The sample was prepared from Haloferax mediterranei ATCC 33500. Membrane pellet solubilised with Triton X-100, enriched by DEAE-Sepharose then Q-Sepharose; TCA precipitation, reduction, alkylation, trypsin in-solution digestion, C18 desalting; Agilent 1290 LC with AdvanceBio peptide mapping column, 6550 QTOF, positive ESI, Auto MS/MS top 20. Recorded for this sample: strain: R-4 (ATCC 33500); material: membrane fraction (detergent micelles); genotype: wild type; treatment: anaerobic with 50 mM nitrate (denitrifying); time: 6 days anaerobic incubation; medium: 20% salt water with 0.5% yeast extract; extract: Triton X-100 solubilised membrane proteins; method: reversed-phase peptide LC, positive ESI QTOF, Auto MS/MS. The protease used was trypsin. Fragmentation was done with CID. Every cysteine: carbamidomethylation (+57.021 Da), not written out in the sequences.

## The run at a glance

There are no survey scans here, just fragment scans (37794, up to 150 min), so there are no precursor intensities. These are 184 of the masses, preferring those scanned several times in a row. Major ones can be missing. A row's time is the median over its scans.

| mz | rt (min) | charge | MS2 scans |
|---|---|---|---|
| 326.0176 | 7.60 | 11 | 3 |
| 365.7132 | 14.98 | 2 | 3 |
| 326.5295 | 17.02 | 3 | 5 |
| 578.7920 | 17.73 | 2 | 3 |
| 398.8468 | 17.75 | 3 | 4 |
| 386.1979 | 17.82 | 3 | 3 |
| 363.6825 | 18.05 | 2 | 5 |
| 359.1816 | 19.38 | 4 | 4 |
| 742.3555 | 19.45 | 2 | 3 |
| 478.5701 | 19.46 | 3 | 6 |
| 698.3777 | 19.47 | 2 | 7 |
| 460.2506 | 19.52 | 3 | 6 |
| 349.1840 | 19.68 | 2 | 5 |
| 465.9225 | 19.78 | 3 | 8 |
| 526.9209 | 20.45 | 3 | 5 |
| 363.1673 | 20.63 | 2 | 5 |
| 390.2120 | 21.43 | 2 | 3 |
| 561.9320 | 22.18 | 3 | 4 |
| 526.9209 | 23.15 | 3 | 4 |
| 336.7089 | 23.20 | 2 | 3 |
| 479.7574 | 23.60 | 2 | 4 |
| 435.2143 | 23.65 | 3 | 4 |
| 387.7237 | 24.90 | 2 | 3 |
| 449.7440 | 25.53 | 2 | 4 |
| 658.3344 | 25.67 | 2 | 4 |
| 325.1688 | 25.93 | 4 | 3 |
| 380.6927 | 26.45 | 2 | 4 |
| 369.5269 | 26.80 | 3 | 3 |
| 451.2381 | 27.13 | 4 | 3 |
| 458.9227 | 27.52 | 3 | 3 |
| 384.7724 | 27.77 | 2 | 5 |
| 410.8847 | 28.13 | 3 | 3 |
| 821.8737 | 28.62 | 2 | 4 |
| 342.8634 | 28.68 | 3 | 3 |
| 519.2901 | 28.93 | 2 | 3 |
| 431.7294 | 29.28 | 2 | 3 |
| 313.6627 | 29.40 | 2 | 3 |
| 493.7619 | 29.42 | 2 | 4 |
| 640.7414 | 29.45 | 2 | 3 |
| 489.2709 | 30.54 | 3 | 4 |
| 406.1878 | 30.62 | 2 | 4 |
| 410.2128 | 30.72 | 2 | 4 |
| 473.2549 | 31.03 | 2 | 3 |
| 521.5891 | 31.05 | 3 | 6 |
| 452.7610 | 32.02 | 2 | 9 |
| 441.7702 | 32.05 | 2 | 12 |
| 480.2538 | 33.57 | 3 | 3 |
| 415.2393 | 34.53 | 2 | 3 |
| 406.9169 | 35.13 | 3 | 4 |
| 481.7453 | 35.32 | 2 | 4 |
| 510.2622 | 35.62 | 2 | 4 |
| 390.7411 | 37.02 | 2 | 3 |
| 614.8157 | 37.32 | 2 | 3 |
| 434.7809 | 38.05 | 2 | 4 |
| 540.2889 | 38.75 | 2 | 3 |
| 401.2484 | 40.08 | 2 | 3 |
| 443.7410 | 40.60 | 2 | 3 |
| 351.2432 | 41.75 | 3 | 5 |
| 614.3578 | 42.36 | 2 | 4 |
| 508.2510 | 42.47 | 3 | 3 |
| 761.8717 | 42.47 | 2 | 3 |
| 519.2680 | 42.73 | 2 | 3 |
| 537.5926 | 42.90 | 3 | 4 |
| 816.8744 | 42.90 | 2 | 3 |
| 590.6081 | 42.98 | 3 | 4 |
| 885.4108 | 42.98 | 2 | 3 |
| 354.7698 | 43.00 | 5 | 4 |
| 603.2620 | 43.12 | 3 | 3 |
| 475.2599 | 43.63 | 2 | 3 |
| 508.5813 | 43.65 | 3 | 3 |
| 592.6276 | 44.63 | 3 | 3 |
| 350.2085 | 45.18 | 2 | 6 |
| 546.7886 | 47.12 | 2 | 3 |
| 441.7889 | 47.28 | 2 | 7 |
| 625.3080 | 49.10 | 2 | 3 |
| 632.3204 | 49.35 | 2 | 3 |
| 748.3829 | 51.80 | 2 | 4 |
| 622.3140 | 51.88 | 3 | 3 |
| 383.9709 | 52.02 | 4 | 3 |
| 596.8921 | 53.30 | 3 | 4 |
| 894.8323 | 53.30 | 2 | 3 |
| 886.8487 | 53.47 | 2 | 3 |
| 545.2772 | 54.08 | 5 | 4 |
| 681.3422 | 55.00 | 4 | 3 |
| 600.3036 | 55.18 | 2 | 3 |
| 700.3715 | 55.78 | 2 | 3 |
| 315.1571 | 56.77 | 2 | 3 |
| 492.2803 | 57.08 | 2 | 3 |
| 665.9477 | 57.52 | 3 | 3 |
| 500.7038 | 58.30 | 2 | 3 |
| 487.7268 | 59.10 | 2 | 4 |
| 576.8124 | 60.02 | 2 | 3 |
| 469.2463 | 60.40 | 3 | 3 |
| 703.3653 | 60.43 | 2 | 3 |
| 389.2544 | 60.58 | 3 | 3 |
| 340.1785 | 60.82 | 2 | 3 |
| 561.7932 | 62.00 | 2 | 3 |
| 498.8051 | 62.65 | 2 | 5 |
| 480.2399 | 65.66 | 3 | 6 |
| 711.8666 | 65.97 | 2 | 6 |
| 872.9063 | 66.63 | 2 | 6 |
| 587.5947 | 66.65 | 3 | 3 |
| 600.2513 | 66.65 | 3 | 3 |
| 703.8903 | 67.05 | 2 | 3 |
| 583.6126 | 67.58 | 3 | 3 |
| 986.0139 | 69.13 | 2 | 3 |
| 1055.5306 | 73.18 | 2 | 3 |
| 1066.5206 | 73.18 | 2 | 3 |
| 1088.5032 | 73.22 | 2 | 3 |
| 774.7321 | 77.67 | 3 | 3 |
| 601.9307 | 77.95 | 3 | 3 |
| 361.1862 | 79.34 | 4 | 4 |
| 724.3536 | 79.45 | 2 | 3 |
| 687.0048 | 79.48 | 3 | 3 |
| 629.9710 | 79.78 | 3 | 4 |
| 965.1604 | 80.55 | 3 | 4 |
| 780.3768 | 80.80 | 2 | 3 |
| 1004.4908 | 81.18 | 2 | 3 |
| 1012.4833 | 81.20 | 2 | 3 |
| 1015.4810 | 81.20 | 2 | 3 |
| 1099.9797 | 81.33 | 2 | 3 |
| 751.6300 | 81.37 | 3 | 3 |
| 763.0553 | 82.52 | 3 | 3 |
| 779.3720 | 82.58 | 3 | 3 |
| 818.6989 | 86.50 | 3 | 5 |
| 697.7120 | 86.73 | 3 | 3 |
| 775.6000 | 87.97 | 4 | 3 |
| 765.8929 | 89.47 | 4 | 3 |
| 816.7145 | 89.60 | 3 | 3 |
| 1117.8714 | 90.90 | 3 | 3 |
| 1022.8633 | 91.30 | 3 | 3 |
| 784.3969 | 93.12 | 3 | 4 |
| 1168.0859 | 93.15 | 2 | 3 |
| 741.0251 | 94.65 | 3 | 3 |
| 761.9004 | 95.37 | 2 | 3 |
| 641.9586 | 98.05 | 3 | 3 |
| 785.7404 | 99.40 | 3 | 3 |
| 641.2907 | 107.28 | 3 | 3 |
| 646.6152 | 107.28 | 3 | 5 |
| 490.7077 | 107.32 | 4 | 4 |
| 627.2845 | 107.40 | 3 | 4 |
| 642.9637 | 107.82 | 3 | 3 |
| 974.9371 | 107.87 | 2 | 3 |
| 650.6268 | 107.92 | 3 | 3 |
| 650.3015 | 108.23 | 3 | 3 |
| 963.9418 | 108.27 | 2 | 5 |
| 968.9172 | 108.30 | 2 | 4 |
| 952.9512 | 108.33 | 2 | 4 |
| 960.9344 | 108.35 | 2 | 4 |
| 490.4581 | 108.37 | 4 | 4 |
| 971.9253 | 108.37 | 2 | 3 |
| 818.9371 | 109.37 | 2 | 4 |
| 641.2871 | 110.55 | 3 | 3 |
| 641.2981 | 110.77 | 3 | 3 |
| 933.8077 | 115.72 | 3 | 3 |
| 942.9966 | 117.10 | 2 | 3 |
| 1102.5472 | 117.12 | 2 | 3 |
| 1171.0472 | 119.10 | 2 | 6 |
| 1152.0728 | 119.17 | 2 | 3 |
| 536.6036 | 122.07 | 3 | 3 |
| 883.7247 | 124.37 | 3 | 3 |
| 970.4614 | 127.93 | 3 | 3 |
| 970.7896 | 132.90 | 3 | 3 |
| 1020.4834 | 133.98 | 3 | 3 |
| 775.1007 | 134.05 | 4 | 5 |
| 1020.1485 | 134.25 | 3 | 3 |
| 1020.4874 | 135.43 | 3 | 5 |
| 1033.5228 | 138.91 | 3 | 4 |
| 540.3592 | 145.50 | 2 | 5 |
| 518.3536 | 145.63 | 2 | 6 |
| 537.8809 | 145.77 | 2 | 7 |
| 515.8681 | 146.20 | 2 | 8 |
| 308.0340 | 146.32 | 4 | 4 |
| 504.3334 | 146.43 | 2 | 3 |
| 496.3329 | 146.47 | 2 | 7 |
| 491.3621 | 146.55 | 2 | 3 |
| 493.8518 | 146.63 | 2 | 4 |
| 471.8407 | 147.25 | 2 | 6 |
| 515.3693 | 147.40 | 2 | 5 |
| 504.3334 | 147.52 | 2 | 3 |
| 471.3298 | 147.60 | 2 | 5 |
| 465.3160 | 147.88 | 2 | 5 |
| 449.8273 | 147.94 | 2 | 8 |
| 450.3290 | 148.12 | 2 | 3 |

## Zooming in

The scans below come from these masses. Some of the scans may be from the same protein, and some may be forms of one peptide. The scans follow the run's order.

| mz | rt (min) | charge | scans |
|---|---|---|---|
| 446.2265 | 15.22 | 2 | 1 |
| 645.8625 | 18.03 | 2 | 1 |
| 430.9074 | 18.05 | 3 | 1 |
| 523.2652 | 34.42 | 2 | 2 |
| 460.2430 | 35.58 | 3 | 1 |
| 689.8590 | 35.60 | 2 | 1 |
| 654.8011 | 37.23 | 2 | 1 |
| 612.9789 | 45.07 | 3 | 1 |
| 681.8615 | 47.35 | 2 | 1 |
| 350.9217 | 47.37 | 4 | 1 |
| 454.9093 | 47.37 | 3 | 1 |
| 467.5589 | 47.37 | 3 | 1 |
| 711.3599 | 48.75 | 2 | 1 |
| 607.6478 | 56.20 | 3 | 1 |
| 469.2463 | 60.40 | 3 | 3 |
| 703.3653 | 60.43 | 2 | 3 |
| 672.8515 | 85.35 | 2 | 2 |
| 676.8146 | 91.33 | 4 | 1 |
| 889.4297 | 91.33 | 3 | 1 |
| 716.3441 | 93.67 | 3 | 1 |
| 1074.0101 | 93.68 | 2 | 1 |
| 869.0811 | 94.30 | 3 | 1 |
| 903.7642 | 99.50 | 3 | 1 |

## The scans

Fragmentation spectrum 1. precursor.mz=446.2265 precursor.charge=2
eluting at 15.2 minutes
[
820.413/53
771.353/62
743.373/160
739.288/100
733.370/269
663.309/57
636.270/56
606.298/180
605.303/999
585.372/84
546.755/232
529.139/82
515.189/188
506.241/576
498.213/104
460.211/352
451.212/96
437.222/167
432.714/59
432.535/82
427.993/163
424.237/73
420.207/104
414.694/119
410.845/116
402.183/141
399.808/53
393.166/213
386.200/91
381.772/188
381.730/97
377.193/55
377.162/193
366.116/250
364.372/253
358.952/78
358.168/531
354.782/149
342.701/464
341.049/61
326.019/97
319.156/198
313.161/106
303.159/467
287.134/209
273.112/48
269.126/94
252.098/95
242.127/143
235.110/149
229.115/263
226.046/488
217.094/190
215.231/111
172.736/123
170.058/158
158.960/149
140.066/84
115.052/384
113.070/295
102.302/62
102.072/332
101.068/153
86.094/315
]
Fragment ions: 377.193 y(3); 506.241 y(4); 605.303 y(5); 303.159 y(5)^2+; 733.370 y(6); 820.413 y(7); 287.134 b(3); 386.200 b(4); 402.183 y(7)-NH3^2+; 269.126 b(3)-H2O; 498.213 b(5)-NH3; 437.222 parent-H2O^2+
Likeliest peptide: ASQVEAMR [high]

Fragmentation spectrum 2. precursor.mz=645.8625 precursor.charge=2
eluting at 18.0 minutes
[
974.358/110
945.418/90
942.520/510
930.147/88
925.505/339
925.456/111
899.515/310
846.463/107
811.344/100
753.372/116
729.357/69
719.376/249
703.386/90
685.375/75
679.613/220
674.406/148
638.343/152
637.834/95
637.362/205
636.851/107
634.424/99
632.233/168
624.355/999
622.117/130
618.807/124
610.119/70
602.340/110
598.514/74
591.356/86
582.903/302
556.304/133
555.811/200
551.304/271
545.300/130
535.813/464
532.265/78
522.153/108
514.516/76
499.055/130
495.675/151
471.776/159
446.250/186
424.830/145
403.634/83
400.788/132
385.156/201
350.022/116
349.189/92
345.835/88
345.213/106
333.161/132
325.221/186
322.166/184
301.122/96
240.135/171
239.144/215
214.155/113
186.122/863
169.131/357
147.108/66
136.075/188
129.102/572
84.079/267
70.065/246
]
Fragment ions: no ion series assigned
Likeliest peptide: none found

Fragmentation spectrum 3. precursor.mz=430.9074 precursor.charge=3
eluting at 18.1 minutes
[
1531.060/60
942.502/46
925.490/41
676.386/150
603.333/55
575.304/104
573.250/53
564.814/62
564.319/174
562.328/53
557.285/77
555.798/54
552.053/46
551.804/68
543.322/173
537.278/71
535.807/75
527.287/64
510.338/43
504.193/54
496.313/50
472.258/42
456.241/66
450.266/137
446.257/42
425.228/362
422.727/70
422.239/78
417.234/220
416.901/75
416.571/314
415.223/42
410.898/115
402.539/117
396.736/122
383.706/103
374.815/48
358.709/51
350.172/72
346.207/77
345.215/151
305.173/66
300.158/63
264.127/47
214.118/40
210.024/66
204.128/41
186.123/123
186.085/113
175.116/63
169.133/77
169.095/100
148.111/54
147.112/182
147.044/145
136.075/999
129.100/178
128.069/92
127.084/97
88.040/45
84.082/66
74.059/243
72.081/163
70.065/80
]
Fragment ions: 147.112 y(1); 74.059 y(1)^2+; 345.215 y(3); 446.257 y(4); 575.304 y(5); 450.266 y(8)^2+; 535.807 y(9)^2+; 564.319 y(10)^2+; 358.709 b(6)^2+; 129.100 y(1)-H2O; 557.285 y(5)-H2O; 425.228 parent-NH3^3+; 456.241 int. KETP; 70.065 Imm-P; 72.081 Imm-V; 136.075 Imm-Y
Likeliest peptide: YGK[Carbamyl]PVKETPTK [low] or YGKPVK[Carbamyl]ETPTK [very low]

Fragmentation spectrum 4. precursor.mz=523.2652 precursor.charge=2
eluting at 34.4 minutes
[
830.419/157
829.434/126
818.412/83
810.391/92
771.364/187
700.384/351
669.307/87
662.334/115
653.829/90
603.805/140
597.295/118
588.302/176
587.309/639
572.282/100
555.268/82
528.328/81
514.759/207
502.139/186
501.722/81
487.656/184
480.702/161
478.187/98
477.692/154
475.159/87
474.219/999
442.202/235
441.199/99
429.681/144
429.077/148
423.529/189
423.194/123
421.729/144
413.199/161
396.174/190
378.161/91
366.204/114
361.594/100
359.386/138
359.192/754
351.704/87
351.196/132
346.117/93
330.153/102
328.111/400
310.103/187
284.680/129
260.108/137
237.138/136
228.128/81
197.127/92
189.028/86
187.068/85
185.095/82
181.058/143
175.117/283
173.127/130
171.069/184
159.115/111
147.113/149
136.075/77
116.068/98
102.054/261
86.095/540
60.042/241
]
Fragment ions: 147.113 y(1); 359.192 y(3); 474.219 y(4); 587.309 y(5); 700.384 y(6); 829.434 y(7); 572.282 b(5); 328.111 b(3)-H2O; 441.199 b(4)-H2O; 669.307 b(6)-H2O; 102.054 a(1); 86.095 Imm-L/I
Likeliest peptide: ESELLDPDK [high]

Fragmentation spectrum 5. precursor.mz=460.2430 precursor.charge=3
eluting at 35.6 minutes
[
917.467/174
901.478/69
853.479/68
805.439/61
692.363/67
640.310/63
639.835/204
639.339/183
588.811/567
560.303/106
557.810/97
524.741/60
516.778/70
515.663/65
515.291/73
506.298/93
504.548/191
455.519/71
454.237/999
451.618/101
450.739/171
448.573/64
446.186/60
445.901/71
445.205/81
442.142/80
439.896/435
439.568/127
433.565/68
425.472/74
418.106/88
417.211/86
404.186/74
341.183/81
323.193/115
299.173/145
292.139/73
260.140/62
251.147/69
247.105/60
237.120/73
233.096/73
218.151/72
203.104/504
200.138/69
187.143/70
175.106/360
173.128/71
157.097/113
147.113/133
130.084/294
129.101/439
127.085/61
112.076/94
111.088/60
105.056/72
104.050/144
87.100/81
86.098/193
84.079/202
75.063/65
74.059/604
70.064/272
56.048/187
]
Fragment ions: 147.113 y(1); 74.059 y(1)^2+; 218.151 y(2); 560.303 y(5); 901.478 y(8); 515.291 y(9)^2+; 588.811 y(10)^2+; 639.339 y(11)^2+; 203.104 b(2); 524.741 b(9)^2+; 129.101 y(1)-H2O; 130.084 y(1)-NH3; 200.138 y(2)-H2O; 175.106 a(2); 454.237 parent-H2O^3+; 299.173 int. NIA; 70.064 Imm-P; 84.079 Imm-K-NH3; 86.098 Imm-L/I; 104.050 Imm-M; 639.835 y(11)^2+ 13C
Likeliest peptide: TTM[Oxidation]KPLMDNIAK [low] or TTMKPLM[Oxidation]DNIAK [low]

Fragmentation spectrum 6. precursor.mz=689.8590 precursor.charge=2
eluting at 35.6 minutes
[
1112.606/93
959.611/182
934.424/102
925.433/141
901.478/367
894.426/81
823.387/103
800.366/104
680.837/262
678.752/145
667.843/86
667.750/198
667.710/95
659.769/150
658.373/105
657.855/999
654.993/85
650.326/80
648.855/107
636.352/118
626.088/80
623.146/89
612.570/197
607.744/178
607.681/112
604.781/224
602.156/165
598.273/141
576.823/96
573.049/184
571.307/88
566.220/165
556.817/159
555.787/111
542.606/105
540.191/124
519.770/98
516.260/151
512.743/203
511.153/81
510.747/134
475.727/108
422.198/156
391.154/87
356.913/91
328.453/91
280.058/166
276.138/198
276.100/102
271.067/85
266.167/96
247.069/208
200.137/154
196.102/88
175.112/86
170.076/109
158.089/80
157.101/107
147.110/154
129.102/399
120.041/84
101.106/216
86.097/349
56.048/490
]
Fragment ions: 901.478 y(8); 934.424 b(8); 129.102 y(1)-H2O; 200.137 y(2)-H2O; 1112.606 y(10)-CH4SO; 657.855 parent-CH4SO^2+; 86.097 Imm-L/I
Likeliest peptide: TTM[Oxidation]KPLMDNIAK [low]

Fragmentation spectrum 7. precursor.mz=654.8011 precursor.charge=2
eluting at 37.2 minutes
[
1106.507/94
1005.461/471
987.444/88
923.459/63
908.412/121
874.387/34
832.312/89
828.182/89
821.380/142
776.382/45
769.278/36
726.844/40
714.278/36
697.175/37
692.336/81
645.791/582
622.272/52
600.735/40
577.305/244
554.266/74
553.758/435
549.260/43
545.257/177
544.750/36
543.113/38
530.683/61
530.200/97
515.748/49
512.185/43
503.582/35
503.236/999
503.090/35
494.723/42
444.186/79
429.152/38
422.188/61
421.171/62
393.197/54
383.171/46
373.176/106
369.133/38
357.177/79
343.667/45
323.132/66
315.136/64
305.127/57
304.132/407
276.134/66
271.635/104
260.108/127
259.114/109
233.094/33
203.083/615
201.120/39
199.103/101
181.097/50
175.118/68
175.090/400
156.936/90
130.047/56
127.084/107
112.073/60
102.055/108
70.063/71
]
Fragment ions: 175.118 y(1); 577.305 y(5); 692.336 y(6); 821.380 y(7); 908.412 y(8); 1005.461 y(9); 503.236 y(9)^2+; 1106.507 y(10); 553.758 y(10)^2+; 203.083 b(2); 304.132 b(3); 987.444 y(9)-H2O; 494.723 y(9)-NH3^2+; 544.750 y(10)-H2O^2+; 545.257 y(10)-NH3^2+; 383.171 b(4)-H2O; 714.278 b(7)-H2O; 175.090 a(2); 276.134 a(3); 645.791 parent-H2O^2+; 233.094 int. MT; 70.063 Imm-P; 102.055 Imm-E
Likeliest peptide: AMTPSEDPAAYR [very high]

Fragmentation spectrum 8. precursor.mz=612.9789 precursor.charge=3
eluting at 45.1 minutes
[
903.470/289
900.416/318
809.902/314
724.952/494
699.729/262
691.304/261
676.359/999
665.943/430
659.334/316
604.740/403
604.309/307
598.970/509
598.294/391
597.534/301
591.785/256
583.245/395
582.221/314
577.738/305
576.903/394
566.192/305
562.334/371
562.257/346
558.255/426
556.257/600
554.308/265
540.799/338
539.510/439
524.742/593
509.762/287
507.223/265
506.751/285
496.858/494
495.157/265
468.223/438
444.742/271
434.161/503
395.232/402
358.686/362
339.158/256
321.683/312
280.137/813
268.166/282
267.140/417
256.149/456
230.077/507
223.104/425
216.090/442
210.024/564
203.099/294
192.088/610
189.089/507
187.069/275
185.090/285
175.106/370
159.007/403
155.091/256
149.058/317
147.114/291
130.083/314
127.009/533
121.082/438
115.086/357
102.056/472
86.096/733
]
Fragment ions: no ion series assigned
Likeliest peptide: unknown

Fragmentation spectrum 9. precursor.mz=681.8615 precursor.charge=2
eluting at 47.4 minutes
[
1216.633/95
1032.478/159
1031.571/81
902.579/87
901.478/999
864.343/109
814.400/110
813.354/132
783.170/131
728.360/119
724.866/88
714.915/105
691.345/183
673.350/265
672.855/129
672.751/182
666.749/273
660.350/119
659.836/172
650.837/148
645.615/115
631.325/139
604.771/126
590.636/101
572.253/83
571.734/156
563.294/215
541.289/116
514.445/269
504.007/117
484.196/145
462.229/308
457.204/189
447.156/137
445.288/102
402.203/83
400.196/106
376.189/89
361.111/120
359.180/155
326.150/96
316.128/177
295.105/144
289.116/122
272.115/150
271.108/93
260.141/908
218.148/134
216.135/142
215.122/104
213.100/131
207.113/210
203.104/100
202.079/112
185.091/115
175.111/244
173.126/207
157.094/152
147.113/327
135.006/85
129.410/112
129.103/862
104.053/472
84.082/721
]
Fragment ions: 147.113 y(1); 218.148 y(2); 691.345 y(6); 901.478 y(8); 631.325 y(11)^2+; 203.104 b(2); 1032.478 b(9); 129.103 y(1)-H2O; 185.091 b(2)-H2O; 316.128 b(3)-H2O; 541.289 b(5)-H2O; 672.855 parent-H2O^2+; 673.350 parent-NH3^2+; 104.053 Imm-M
Likeliest peptide: TTMKPLMDNIAK [very high]

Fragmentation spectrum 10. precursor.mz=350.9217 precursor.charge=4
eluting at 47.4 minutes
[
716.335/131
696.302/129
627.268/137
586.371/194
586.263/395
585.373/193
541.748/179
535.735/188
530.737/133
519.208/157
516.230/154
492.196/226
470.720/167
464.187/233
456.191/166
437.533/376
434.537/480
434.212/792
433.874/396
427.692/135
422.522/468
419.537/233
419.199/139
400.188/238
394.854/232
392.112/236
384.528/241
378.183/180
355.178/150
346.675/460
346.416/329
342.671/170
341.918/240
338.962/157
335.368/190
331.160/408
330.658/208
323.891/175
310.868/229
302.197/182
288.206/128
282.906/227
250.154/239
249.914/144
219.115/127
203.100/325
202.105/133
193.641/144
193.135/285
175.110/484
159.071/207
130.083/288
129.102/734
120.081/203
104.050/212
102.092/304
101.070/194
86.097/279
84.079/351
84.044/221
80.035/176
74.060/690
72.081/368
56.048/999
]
Fragment ions: no ion series assigned
Likeliest peptide: no peptide assigned

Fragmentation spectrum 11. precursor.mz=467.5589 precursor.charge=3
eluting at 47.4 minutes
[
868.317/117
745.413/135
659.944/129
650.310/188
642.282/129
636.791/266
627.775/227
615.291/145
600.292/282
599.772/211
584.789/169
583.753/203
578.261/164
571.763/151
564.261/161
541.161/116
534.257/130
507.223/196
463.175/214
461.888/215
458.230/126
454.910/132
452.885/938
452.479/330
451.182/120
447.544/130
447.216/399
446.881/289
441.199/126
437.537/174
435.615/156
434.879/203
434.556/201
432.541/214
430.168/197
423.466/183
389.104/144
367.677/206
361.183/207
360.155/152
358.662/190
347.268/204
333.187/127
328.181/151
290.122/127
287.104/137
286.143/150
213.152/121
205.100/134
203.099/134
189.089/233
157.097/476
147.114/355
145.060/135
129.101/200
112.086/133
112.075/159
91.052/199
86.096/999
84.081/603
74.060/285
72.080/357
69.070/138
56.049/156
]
Fragment ions: no ion series assigned
Likeliest peptide: unidentified

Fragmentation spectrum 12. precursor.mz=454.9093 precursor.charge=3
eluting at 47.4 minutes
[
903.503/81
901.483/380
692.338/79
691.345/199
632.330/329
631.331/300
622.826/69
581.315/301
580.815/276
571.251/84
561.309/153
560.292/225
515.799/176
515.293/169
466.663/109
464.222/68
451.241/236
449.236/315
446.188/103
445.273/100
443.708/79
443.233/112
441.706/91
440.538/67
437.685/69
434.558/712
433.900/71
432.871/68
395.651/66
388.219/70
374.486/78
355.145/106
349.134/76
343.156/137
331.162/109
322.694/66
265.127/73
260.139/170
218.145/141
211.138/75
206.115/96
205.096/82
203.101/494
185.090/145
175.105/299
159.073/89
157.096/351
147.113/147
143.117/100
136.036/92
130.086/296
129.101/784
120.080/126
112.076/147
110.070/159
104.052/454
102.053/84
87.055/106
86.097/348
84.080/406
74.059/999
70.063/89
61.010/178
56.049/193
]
The same neutral mass as scan 9, in a different charge state and at about the same time. Shared peaks include scan 9's b(2), y(1), y(6), y(8) and y(11)^2+.
Fragment ions: 147.113 y(1); 74.059 y(1)^2+; 445.273 y(4); 691.345 y(6); 901.483 y(8); 451.241 y(8)^2+; 515.293 y(9)^2+; 580.815 y(10)^2+; 631.331 y(11)^2+; 203.101 b(2); 129.101 y(1)-H2O; 130.086 y(1)-NH3; 622.826 y(11)-NH3^2+; 185.090 b(2)-H2O; 175.105 a(2); 449.236 parent-NH3^3+; 260.139 int. MK; 571.251 int. PLMDN; 70.063 Imm-P; 84.080 Imm-K-NH3; 86.097 Imm-L/I; 87.055 Imm-N; 104.052 Imm-M; 515.799 y(9)^2+ 13C; 581.315 y(10)^2+ 13C
Likeliest peptide: TTMKPLMDNIAK [very high]

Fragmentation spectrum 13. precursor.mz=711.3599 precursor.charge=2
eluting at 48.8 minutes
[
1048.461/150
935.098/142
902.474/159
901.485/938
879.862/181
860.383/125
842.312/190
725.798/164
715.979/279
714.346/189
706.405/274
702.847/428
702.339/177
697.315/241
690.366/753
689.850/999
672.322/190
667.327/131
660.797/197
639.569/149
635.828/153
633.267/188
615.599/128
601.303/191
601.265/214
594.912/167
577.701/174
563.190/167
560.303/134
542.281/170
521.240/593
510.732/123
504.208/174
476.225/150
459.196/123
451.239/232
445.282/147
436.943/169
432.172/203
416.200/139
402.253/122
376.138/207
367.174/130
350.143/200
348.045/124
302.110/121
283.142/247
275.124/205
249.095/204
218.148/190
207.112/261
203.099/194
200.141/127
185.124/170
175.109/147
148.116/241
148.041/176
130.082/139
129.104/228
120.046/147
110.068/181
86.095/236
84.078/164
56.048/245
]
Compared with scan 9, the neutral mass is about 59.00 Da heavier. The peaks in common include scan 9's b(2), y(2) and y(8).
Fragment ions: 218.148 y(2); 445.282 y(4); 560.303 y(5); 901.485 y(8); 451.239 y(8)^2+; 203.099 b(2); 350.143 b(3); 521.240 b(4); 129.104 y(1)-H2O; 200.141 y(2)-H2O; 601.303 y(10)-H2O^2+; 504.208 b(4)-NH3; 601.265 b(5)-NH3; 714.346 b(6)-NH3; 175.109 a(2); 702.847 parent-NH3^2+; 86.095 Imm-L/I
Likeliest peptide: TTM[Oxidation]K[Carbamyl]PLMDNIAK [high]

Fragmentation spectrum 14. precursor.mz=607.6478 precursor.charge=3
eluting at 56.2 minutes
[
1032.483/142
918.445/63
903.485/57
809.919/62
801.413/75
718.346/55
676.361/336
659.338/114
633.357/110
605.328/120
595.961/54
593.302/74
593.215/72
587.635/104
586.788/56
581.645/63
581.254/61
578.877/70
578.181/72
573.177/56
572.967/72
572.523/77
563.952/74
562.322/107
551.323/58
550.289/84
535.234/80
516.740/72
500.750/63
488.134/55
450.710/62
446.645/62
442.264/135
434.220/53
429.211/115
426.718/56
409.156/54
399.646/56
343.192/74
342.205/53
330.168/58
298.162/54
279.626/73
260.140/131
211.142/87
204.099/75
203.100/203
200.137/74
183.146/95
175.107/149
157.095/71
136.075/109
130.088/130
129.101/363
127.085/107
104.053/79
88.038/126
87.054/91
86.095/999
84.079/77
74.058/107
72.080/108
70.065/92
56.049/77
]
Fragment ions: 434.220 y(4); 605.328 y(5); 676.361 y(6); 903.485 y(8); 809.919 y(14)^2+; 203.100 b(2); 918.445 b(8); 1032.483 b(9); 516.740 b(9)^2+; 129.101 y(1)-H2O; 130.088 y(1)-NH3; 659.338 y(6)-NH3; 330.168 y(6)-NH3^2+; 500.750 y(9)-H2O^2+; 801.413 y(14)-NH3^2+; 175.107 a(2); 211.142 int. PL; 260.140 int. MK; 70.065 Imm-P; 74.058 Imm-T; 84.079 Imm-K-NH3; 86.095 Imm-L/I; 87.054 Imm-N; 88.038 Imm-D; 104.053 Imm-M
Likeliest peptide: TTMKPLMDNIAK[Carbamyl]ETGK [low]

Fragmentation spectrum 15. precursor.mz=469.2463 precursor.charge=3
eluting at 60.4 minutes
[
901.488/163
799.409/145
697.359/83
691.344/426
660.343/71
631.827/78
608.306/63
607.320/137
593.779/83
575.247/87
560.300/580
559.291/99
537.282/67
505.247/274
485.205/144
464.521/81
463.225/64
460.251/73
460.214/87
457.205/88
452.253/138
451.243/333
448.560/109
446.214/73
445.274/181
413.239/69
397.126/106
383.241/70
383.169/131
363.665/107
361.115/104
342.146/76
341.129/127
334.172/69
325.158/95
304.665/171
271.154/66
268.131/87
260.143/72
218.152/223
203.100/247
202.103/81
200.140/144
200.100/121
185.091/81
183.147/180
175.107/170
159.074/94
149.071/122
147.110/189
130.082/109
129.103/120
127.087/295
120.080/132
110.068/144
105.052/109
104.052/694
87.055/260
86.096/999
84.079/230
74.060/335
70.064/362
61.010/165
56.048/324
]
Relative to scan 13, this peptide measures about 15.99 Da lighter. The peaks in common include that scan's b(2), y(2), y(4), y(5), y(8) and y(8)^2+. Shifted by that mass: that scan's b(4) to 505.247.
Fragment ions: 147.110 y(1); 74.060 y(1)^2+; 218.152 y(2); 445.274 y(4); 560.300 y(5); 691.344 y(6); 901.488 y(8); 451.243 y(8)^2+; 203.100 b(2); 505.247 b(4); 129.103 y(1)-H2O; 200.140 y(2)-H2O; 185.091 b(2)-H2O; 697.359 b(6)-H2O; 175.107 a(2); 361.115 int. MDN; 70.064 Imm-P; 86.096 Imm-L/I; 87.055 Imm-N; 104.052 Imm-M
Likeliest peptide: TTMK[Carbamyl]PLMDNIAK [high]

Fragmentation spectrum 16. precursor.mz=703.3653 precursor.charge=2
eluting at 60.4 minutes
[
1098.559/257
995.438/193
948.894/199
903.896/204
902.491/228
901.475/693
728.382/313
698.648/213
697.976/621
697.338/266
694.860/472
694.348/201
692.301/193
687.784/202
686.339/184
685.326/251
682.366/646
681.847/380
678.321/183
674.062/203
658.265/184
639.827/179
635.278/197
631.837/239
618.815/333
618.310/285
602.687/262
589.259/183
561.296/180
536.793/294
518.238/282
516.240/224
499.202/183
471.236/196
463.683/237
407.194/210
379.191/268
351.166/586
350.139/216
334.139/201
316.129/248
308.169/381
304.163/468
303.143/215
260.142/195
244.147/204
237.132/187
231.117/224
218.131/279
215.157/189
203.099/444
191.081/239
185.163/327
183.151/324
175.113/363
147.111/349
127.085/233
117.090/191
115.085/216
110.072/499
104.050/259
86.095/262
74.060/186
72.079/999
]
Fragment ions: 147.111 y(1); 901.475 y(8); 536.793 y(9)^2+; 203.099 b(2); 334.139 b(3); 316.129 b(3)-H2O; 74.060 a(1); 694.348 parent-H2O^2+; 86.095 Imm-L/I; 104.050 Imm-M
Likeliest peptide: TTMK[Carbamyl]PLMDNIAK [very low]

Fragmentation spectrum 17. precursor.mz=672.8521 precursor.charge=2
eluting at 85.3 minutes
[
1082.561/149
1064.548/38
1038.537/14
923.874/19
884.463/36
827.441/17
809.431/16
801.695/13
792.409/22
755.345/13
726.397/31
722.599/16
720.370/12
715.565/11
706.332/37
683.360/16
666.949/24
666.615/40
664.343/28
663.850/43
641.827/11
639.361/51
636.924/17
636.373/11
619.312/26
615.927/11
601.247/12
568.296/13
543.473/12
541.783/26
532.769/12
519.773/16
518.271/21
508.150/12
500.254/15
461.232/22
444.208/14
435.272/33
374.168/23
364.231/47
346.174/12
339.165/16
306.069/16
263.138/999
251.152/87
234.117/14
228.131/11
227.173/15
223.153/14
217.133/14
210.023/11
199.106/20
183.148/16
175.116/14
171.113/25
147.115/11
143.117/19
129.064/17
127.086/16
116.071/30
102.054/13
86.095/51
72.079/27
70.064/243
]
Fragment ions: 263.138 y(2); 461.232 y(4); 619.312 y(6); 706.332 y(7); 251.152 b(2); 364.231 b(3); 435.272 b(4); 639.361 b(6); 726.397 b(7); 827.441 b(8); 884.463 b(9); 1082.561 b(11); 541.783 b(11)^2+; 346.174 y(3)-H2O; 500.254 y(5)-H2O; 809.431 b(8)-H2O; 1064.548 b(11)-H2O; 223.153 a(2); 663.850 parent-H2O^2+; 664.343 parent-NH3^2+; 129.064 int. AG; 171.113 int. PT-CO; 199.106 int. PT; 70.064 Imm-P; 86.095 Imm-L/I
Likeliest peptide: LHIAGFSTGPTPF [very high]

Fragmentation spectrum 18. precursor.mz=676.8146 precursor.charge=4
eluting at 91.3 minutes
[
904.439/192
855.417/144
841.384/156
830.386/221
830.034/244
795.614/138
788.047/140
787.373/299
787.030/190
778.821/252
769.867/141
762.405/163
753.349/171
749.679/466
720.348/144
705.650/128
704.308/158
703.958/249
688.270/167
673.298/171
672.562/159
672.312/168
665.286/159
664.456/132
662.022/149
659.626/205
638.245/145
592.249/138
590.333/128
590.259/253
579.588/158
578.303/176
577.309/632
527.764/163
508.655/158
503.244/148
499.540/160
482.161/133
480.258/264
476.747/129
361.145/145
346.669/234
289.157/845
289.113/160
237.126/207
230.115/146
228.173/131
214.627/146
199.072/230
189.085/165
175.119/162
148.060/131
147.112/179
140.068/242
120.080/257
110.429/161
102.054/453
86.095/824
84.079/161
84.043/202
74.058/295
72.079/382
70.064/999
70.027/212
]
Fragment ions: no ion series assigned
Likeliest peptide: not identified

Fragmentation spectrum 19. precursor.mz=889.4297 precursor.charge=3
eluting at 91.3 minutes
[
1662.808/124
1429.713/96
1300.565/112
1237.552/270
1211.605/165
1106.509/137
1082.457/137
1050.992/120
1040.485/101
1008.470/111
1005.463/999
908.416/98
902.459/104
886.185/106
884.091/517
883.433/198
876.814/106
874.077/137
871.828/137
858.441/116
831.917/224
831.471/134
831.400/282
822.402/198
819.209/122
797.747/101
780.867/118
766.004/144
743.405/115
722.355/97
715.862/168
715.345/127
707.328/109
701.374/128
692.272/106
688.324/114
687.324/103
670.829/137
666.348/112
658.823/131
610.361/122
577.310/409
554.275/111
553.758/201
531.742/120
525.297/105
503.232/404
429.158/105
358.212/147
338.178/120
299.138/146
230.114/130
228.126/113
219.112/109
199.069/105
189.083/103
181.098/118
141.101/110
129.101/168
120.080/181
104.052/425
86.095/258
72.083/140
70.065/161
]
Against scan 7, the neutral mass is about 1357.68 Da heavier. The peaks in common include scan 7's y(5), y(8), y(9), y(9)^2+, y(10) and y(10)^2+.
Fragment ions: 338.178 y(2); 577.310 y(5); 908.416 y(8); 1005.463 y(9); 503.232 y(9)^2+; 1106.509 y(10); 553.758 y(10)^2+; 1237.552 y(11); 687.324 b(6); 1211.605 b(11); 1429.713 b(13); 831.400 b(15)^2+; 199.069 b(2)-H2O; 554.275 b(5)-H2O; 670.829 b(12)-H2O^2+; 822.402 b(15)-H2O^2+; 883.433 parent-H2O^3+; 219.112 int. AF; 429.158 int. PSED; 70.065 Imm-P; 86.095 Imm-L/I; 104.052 Imm-M; 120.080 Imm-F
Likeliest peptide: ESELLDPDKLAFAMTPSEDPAAYR [high]

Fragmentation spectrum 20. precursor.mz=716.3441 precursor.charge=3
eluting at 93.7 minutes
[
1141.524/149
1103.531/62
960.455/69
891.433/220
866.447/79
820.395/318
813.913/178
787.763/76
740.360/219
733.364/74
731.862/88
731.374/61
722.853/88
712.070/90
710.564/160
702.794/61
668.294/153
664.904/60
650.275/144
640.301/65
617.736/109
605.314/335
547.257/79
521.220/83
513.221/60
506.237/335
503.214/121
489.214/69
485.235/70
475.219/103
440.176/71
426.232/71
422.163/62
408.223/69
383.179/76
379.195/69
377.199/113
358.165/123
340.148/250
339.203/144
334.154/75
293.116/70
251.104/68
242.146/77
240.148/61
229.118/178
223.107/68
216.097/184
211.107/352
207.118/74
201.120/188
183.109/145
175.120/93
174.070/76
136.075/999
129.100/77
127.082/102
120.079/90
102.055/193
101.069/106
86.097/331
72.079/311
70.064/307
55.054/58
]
Relative to scan 1, the neutral mass is about 1255.57 Da heavier. The peaks in common include that scan's y(3), y(4), y(5), y(6) and y(7).
Fragment ions: 175.120 y(1); 377.199 y(3); 506.237 y(4); 605.314 y(5); 733.364 y(6); 820.395 y(7); 891.433 y(8); 1141.524 y(10); 740.360 y(13)^2+; 813.913 y(14)^2+; 229.118 b(2); 358.165 b(3); 521.220 b(4); 668.294 b(5); 489.214 y(4)-NH3; 731.374 y(13)-H2O^2+; 731.862 y(13)-NH3^2+; 211.107 b(2)-H2O; 340.148 b(3)-H2O; 503.214 b(4)-H2O; 650.275 b(5)-H2O; 102.055 a(1); 201.120 a(2); 640.301 a(5); 216.097 int. QS; 223.107 int. SY-CO; 251.104 int. SY; 339.203 int. PLQ; 426.232 int. PLQS; 70.064 Imm-P; 72.079 Imm-V; 86.097 Imm-L/I; 101.069 Imm-Q; 120.079 Imm-F; 136.075 Imm-Y
Likeliest peptide: EVEYFPLQSYASQVEAMR [very high]

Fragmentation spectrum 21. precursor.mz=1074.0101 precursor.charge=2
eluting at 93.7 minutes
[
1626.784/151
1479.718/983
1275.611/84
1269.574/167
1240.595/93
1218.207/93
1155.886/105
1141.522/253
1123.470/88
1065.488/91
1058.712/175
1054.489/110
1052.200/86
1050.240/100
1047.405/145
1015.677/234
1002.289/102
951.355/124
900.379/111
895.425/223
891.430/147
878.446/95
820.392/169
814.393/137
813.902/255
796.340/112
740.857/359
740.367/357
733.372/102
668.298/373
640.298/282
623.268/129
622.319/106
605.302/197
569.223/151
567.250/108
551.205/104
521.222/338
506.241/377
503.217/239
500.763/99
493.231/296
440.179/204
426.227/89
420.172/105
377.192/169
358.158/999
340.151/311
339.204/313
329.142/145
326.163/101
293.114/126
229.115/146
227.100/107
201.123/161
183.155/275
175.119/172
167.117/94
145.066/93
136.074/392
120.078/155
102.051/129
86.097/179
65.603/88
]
The same neutral mass as scan 20, in a different charge state and at about the same time. Recurring here: that scan's y(4), y(5), y(6), y(7), y(8), y(10), y(13)^2+ and y(14)^2+.
Fragment ions: 175.119 y(1); 377.192 y(3); 506.241 y(4); 605.302 y(5); 733.372 y(6); 820.392 y(7); 891.430 y(8); 1054.489 y(9); 1141.522 y(10); 1269.574 y(11); 1479.718 y(13); 740.367 y(13)^2+; 1626.784 y(14); 813.902 y(14)^2+; 895.425 y(15)^2+; 229.115 b(2); 358.158 b(3); 521.222 b(4); 668.298 b(5); 878.446 b(7); 340.151 b(3)-H2O; 503.217 b(4)-H2O; 201.123 a(2); 640.298 a(5); 1065.488 parent-NH3^2+; 440.179 int. EYF; 86.097 Imm-L/I; 120.078 Imm-F; 136.074 Imm-Y
Likeliest peptide: EVEYFPLQSYASQVEAMR [very high]

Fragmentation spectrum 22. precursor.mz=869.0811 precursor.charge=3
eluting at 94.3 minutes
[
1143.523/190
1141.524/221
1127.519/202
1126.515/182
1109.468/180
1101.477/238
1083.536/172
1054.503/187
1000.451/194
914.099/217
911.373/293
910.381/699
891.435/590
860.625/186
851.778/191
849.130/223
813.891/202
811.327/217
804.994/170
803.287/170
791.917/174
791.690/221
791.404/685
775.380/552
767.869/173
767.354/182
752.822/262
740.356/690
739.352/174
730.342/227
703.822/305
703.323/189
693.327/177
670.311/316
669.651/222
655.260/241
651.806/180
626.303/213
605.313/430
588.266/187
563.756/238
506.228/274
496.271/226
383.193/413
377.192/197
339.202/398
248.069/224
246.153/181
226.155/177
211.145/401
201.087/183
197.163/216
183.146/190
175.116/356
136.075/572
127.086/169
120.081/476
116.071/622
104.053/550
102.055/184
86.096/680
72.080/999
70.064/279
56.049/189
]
Fragment ions: 175.116 y(1); 377.192 y(3); 605.313 y(5); 891.435 y(8); 1054.503 y(9); 1141.524 y(10); 740.356 y(13)^2+; 813.891 y(14)^2+; 588.266 b(5); 1126.515 b(9); 563.756 b(9)^2+; 626.303 y(11)-H2O^2+; 670.311 b(6)-NH3; 1109.468 b(9)-NH3; 767.354 b(13)-H2O^2+; 767.869 b(13)-NH3^2+; 102.055 a(1); 201.087 int. EA; 211.145 int. PL; 339.202 int. PLQ; 70.064 Imm-P; 72.080 Imm-V; 86.096 Imm-L/I; 104.053 Imm-M; 120.081 Imm-F; 136.075 Imm-Y; 1127.519 b(9) 13C
Likeliest peptide: ETGK[Carbamyl]EVEYFPLQSYASQVEAMR [very low] or [Carbamyl]-ETGKEVEYFPLQSYASQVEAMR [very low]

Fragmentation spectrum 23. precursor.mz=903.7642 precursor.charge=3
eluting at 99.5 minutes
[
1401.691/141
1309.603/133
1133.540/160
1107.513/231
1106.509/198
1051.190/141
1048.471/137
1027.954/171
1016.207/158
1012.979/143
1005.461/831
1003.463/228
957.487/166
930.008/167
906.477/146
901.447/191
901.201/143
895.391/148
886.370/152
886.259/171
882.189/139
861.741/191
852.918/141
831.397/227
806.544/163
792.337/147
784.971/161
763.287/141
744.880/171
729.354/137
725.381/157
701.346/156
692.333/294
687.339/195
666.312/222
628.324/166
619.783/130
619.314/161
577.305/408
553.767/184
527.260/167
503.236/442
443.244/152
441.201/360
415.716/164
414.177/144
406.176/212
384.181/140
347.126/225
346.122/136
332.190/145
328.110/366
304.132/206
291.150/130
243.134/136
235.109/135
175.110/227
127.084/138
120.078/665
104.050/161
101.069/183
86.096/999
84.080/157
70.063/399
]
Fragment ions: 577.305 y(5); 692.333 y(6); 1005.461 y(9); 503.236 y(9)^2+; 1106.509 y(10); 553.767 y(10)^2+; 346.122 b(3); 1401.691 b(12); 701.346 b(12)^2+; 852.918 b(15)^2+; 901.447 b(16)^2+; 1003.463 y(18)-NH3^2+; 328.110 b(3)-H2O; 441.201 b(4)-H2O; 235.109 int. AY; 243.134 int. EL; 304.132 int. AMT; 70.063 Imm-P; 86.096 Imm-L/I; 104.050 Imm-M; 120.078 Imm-F; 1107.513 y(10) 13C
Likeliest peptide: ESELLDPDK[Carbamyl]LAFAMTPSEDPAAYR [very low]

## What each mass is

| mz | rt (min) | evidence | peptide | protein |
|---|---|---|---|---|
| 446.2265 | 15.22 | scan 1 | ASQVEAMR | phnD1 |
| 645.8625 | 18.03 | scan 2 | unassigned | - |
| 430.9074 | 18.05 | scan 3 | YGK[Carbamyl]PVKETPTK (site uncertain) | phnD1 |
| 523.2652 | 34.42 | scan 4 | ESELLDPDK | phnD1 |
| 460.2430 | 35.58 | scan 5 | TTM[Oxidation]KPLMDNIAK (site uncertain) | phnD1 |
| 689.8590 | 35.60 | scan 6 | TTM[Oxidation]KPLMDNIAK (uncertain) | phnD1, if the peptide is right |
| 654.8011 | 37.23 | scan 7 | AMTPSEDPAAYR | phnD1 |
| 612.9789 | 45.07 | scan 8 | unassigned | - |
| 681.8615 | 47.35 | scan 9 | TTMKPLMDNIAK | phnD1 |
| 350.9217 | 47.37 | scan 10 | unassigned | - |
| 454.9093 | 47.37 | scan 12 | TTMKPLMDNIAK | phnD1 |
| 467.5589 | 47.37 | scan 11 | unassigned | - |
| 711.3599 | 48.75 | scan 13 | TTM[Oxidation]K[Carbamyl]PLMDNIAK | phnD1 |
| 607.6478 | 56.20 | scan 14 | TTMKPLMDNIAK[Carbamyl]ETGK (only a guess) | phnD1, if the peptide is right |
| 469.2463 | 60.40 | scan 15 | TTMK[Carbamyl]PLMDNIAK | phnD1 |
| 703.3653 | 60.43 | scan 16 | TTMK[Carbamyl]PLMDNIAK (only a guess) | phnD1, if the peptide is right |
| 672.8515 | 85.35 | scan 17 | LHIAGFSTGPTPF | phnD1 |
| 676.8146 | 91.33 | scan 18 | unassigned | - |
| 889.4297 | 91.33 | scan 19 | ESELLDPDKLAFAMTPSEDPAAYR | phnD1 |
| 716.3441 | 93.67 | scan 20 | EVEYFPLQSYASQVEAMR | phnD1 |
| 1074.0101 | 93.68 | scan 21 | EVEYFPLQSYASQVEAMR | phnD1 |
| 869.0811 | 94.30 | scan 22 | ETGK[Carbamyl]EVEYFPLQSYASQVEAMR (only a guess) | phnD1, if the peptide is right |
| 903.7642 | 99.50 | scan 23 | ESELLDPDK[Carbamyl]LAFAMTPSEDPAAYR (only a guess) | phnD1, if the peptide is right |

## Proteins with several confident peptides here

- Scans 1, 3, 4, 5, 7, 9, 12, 13, 15, 17, 19, 20 and 21: 8 peptides of Phosphonate ABC transporter, periplasmic phosphonate-binding protein (phnD1, I3R6I7). These scans cover residues 98-144, 149-166 and 170-182 of its 383 residues. Scans 6, 14, 16, 22 and 23 may belong here too.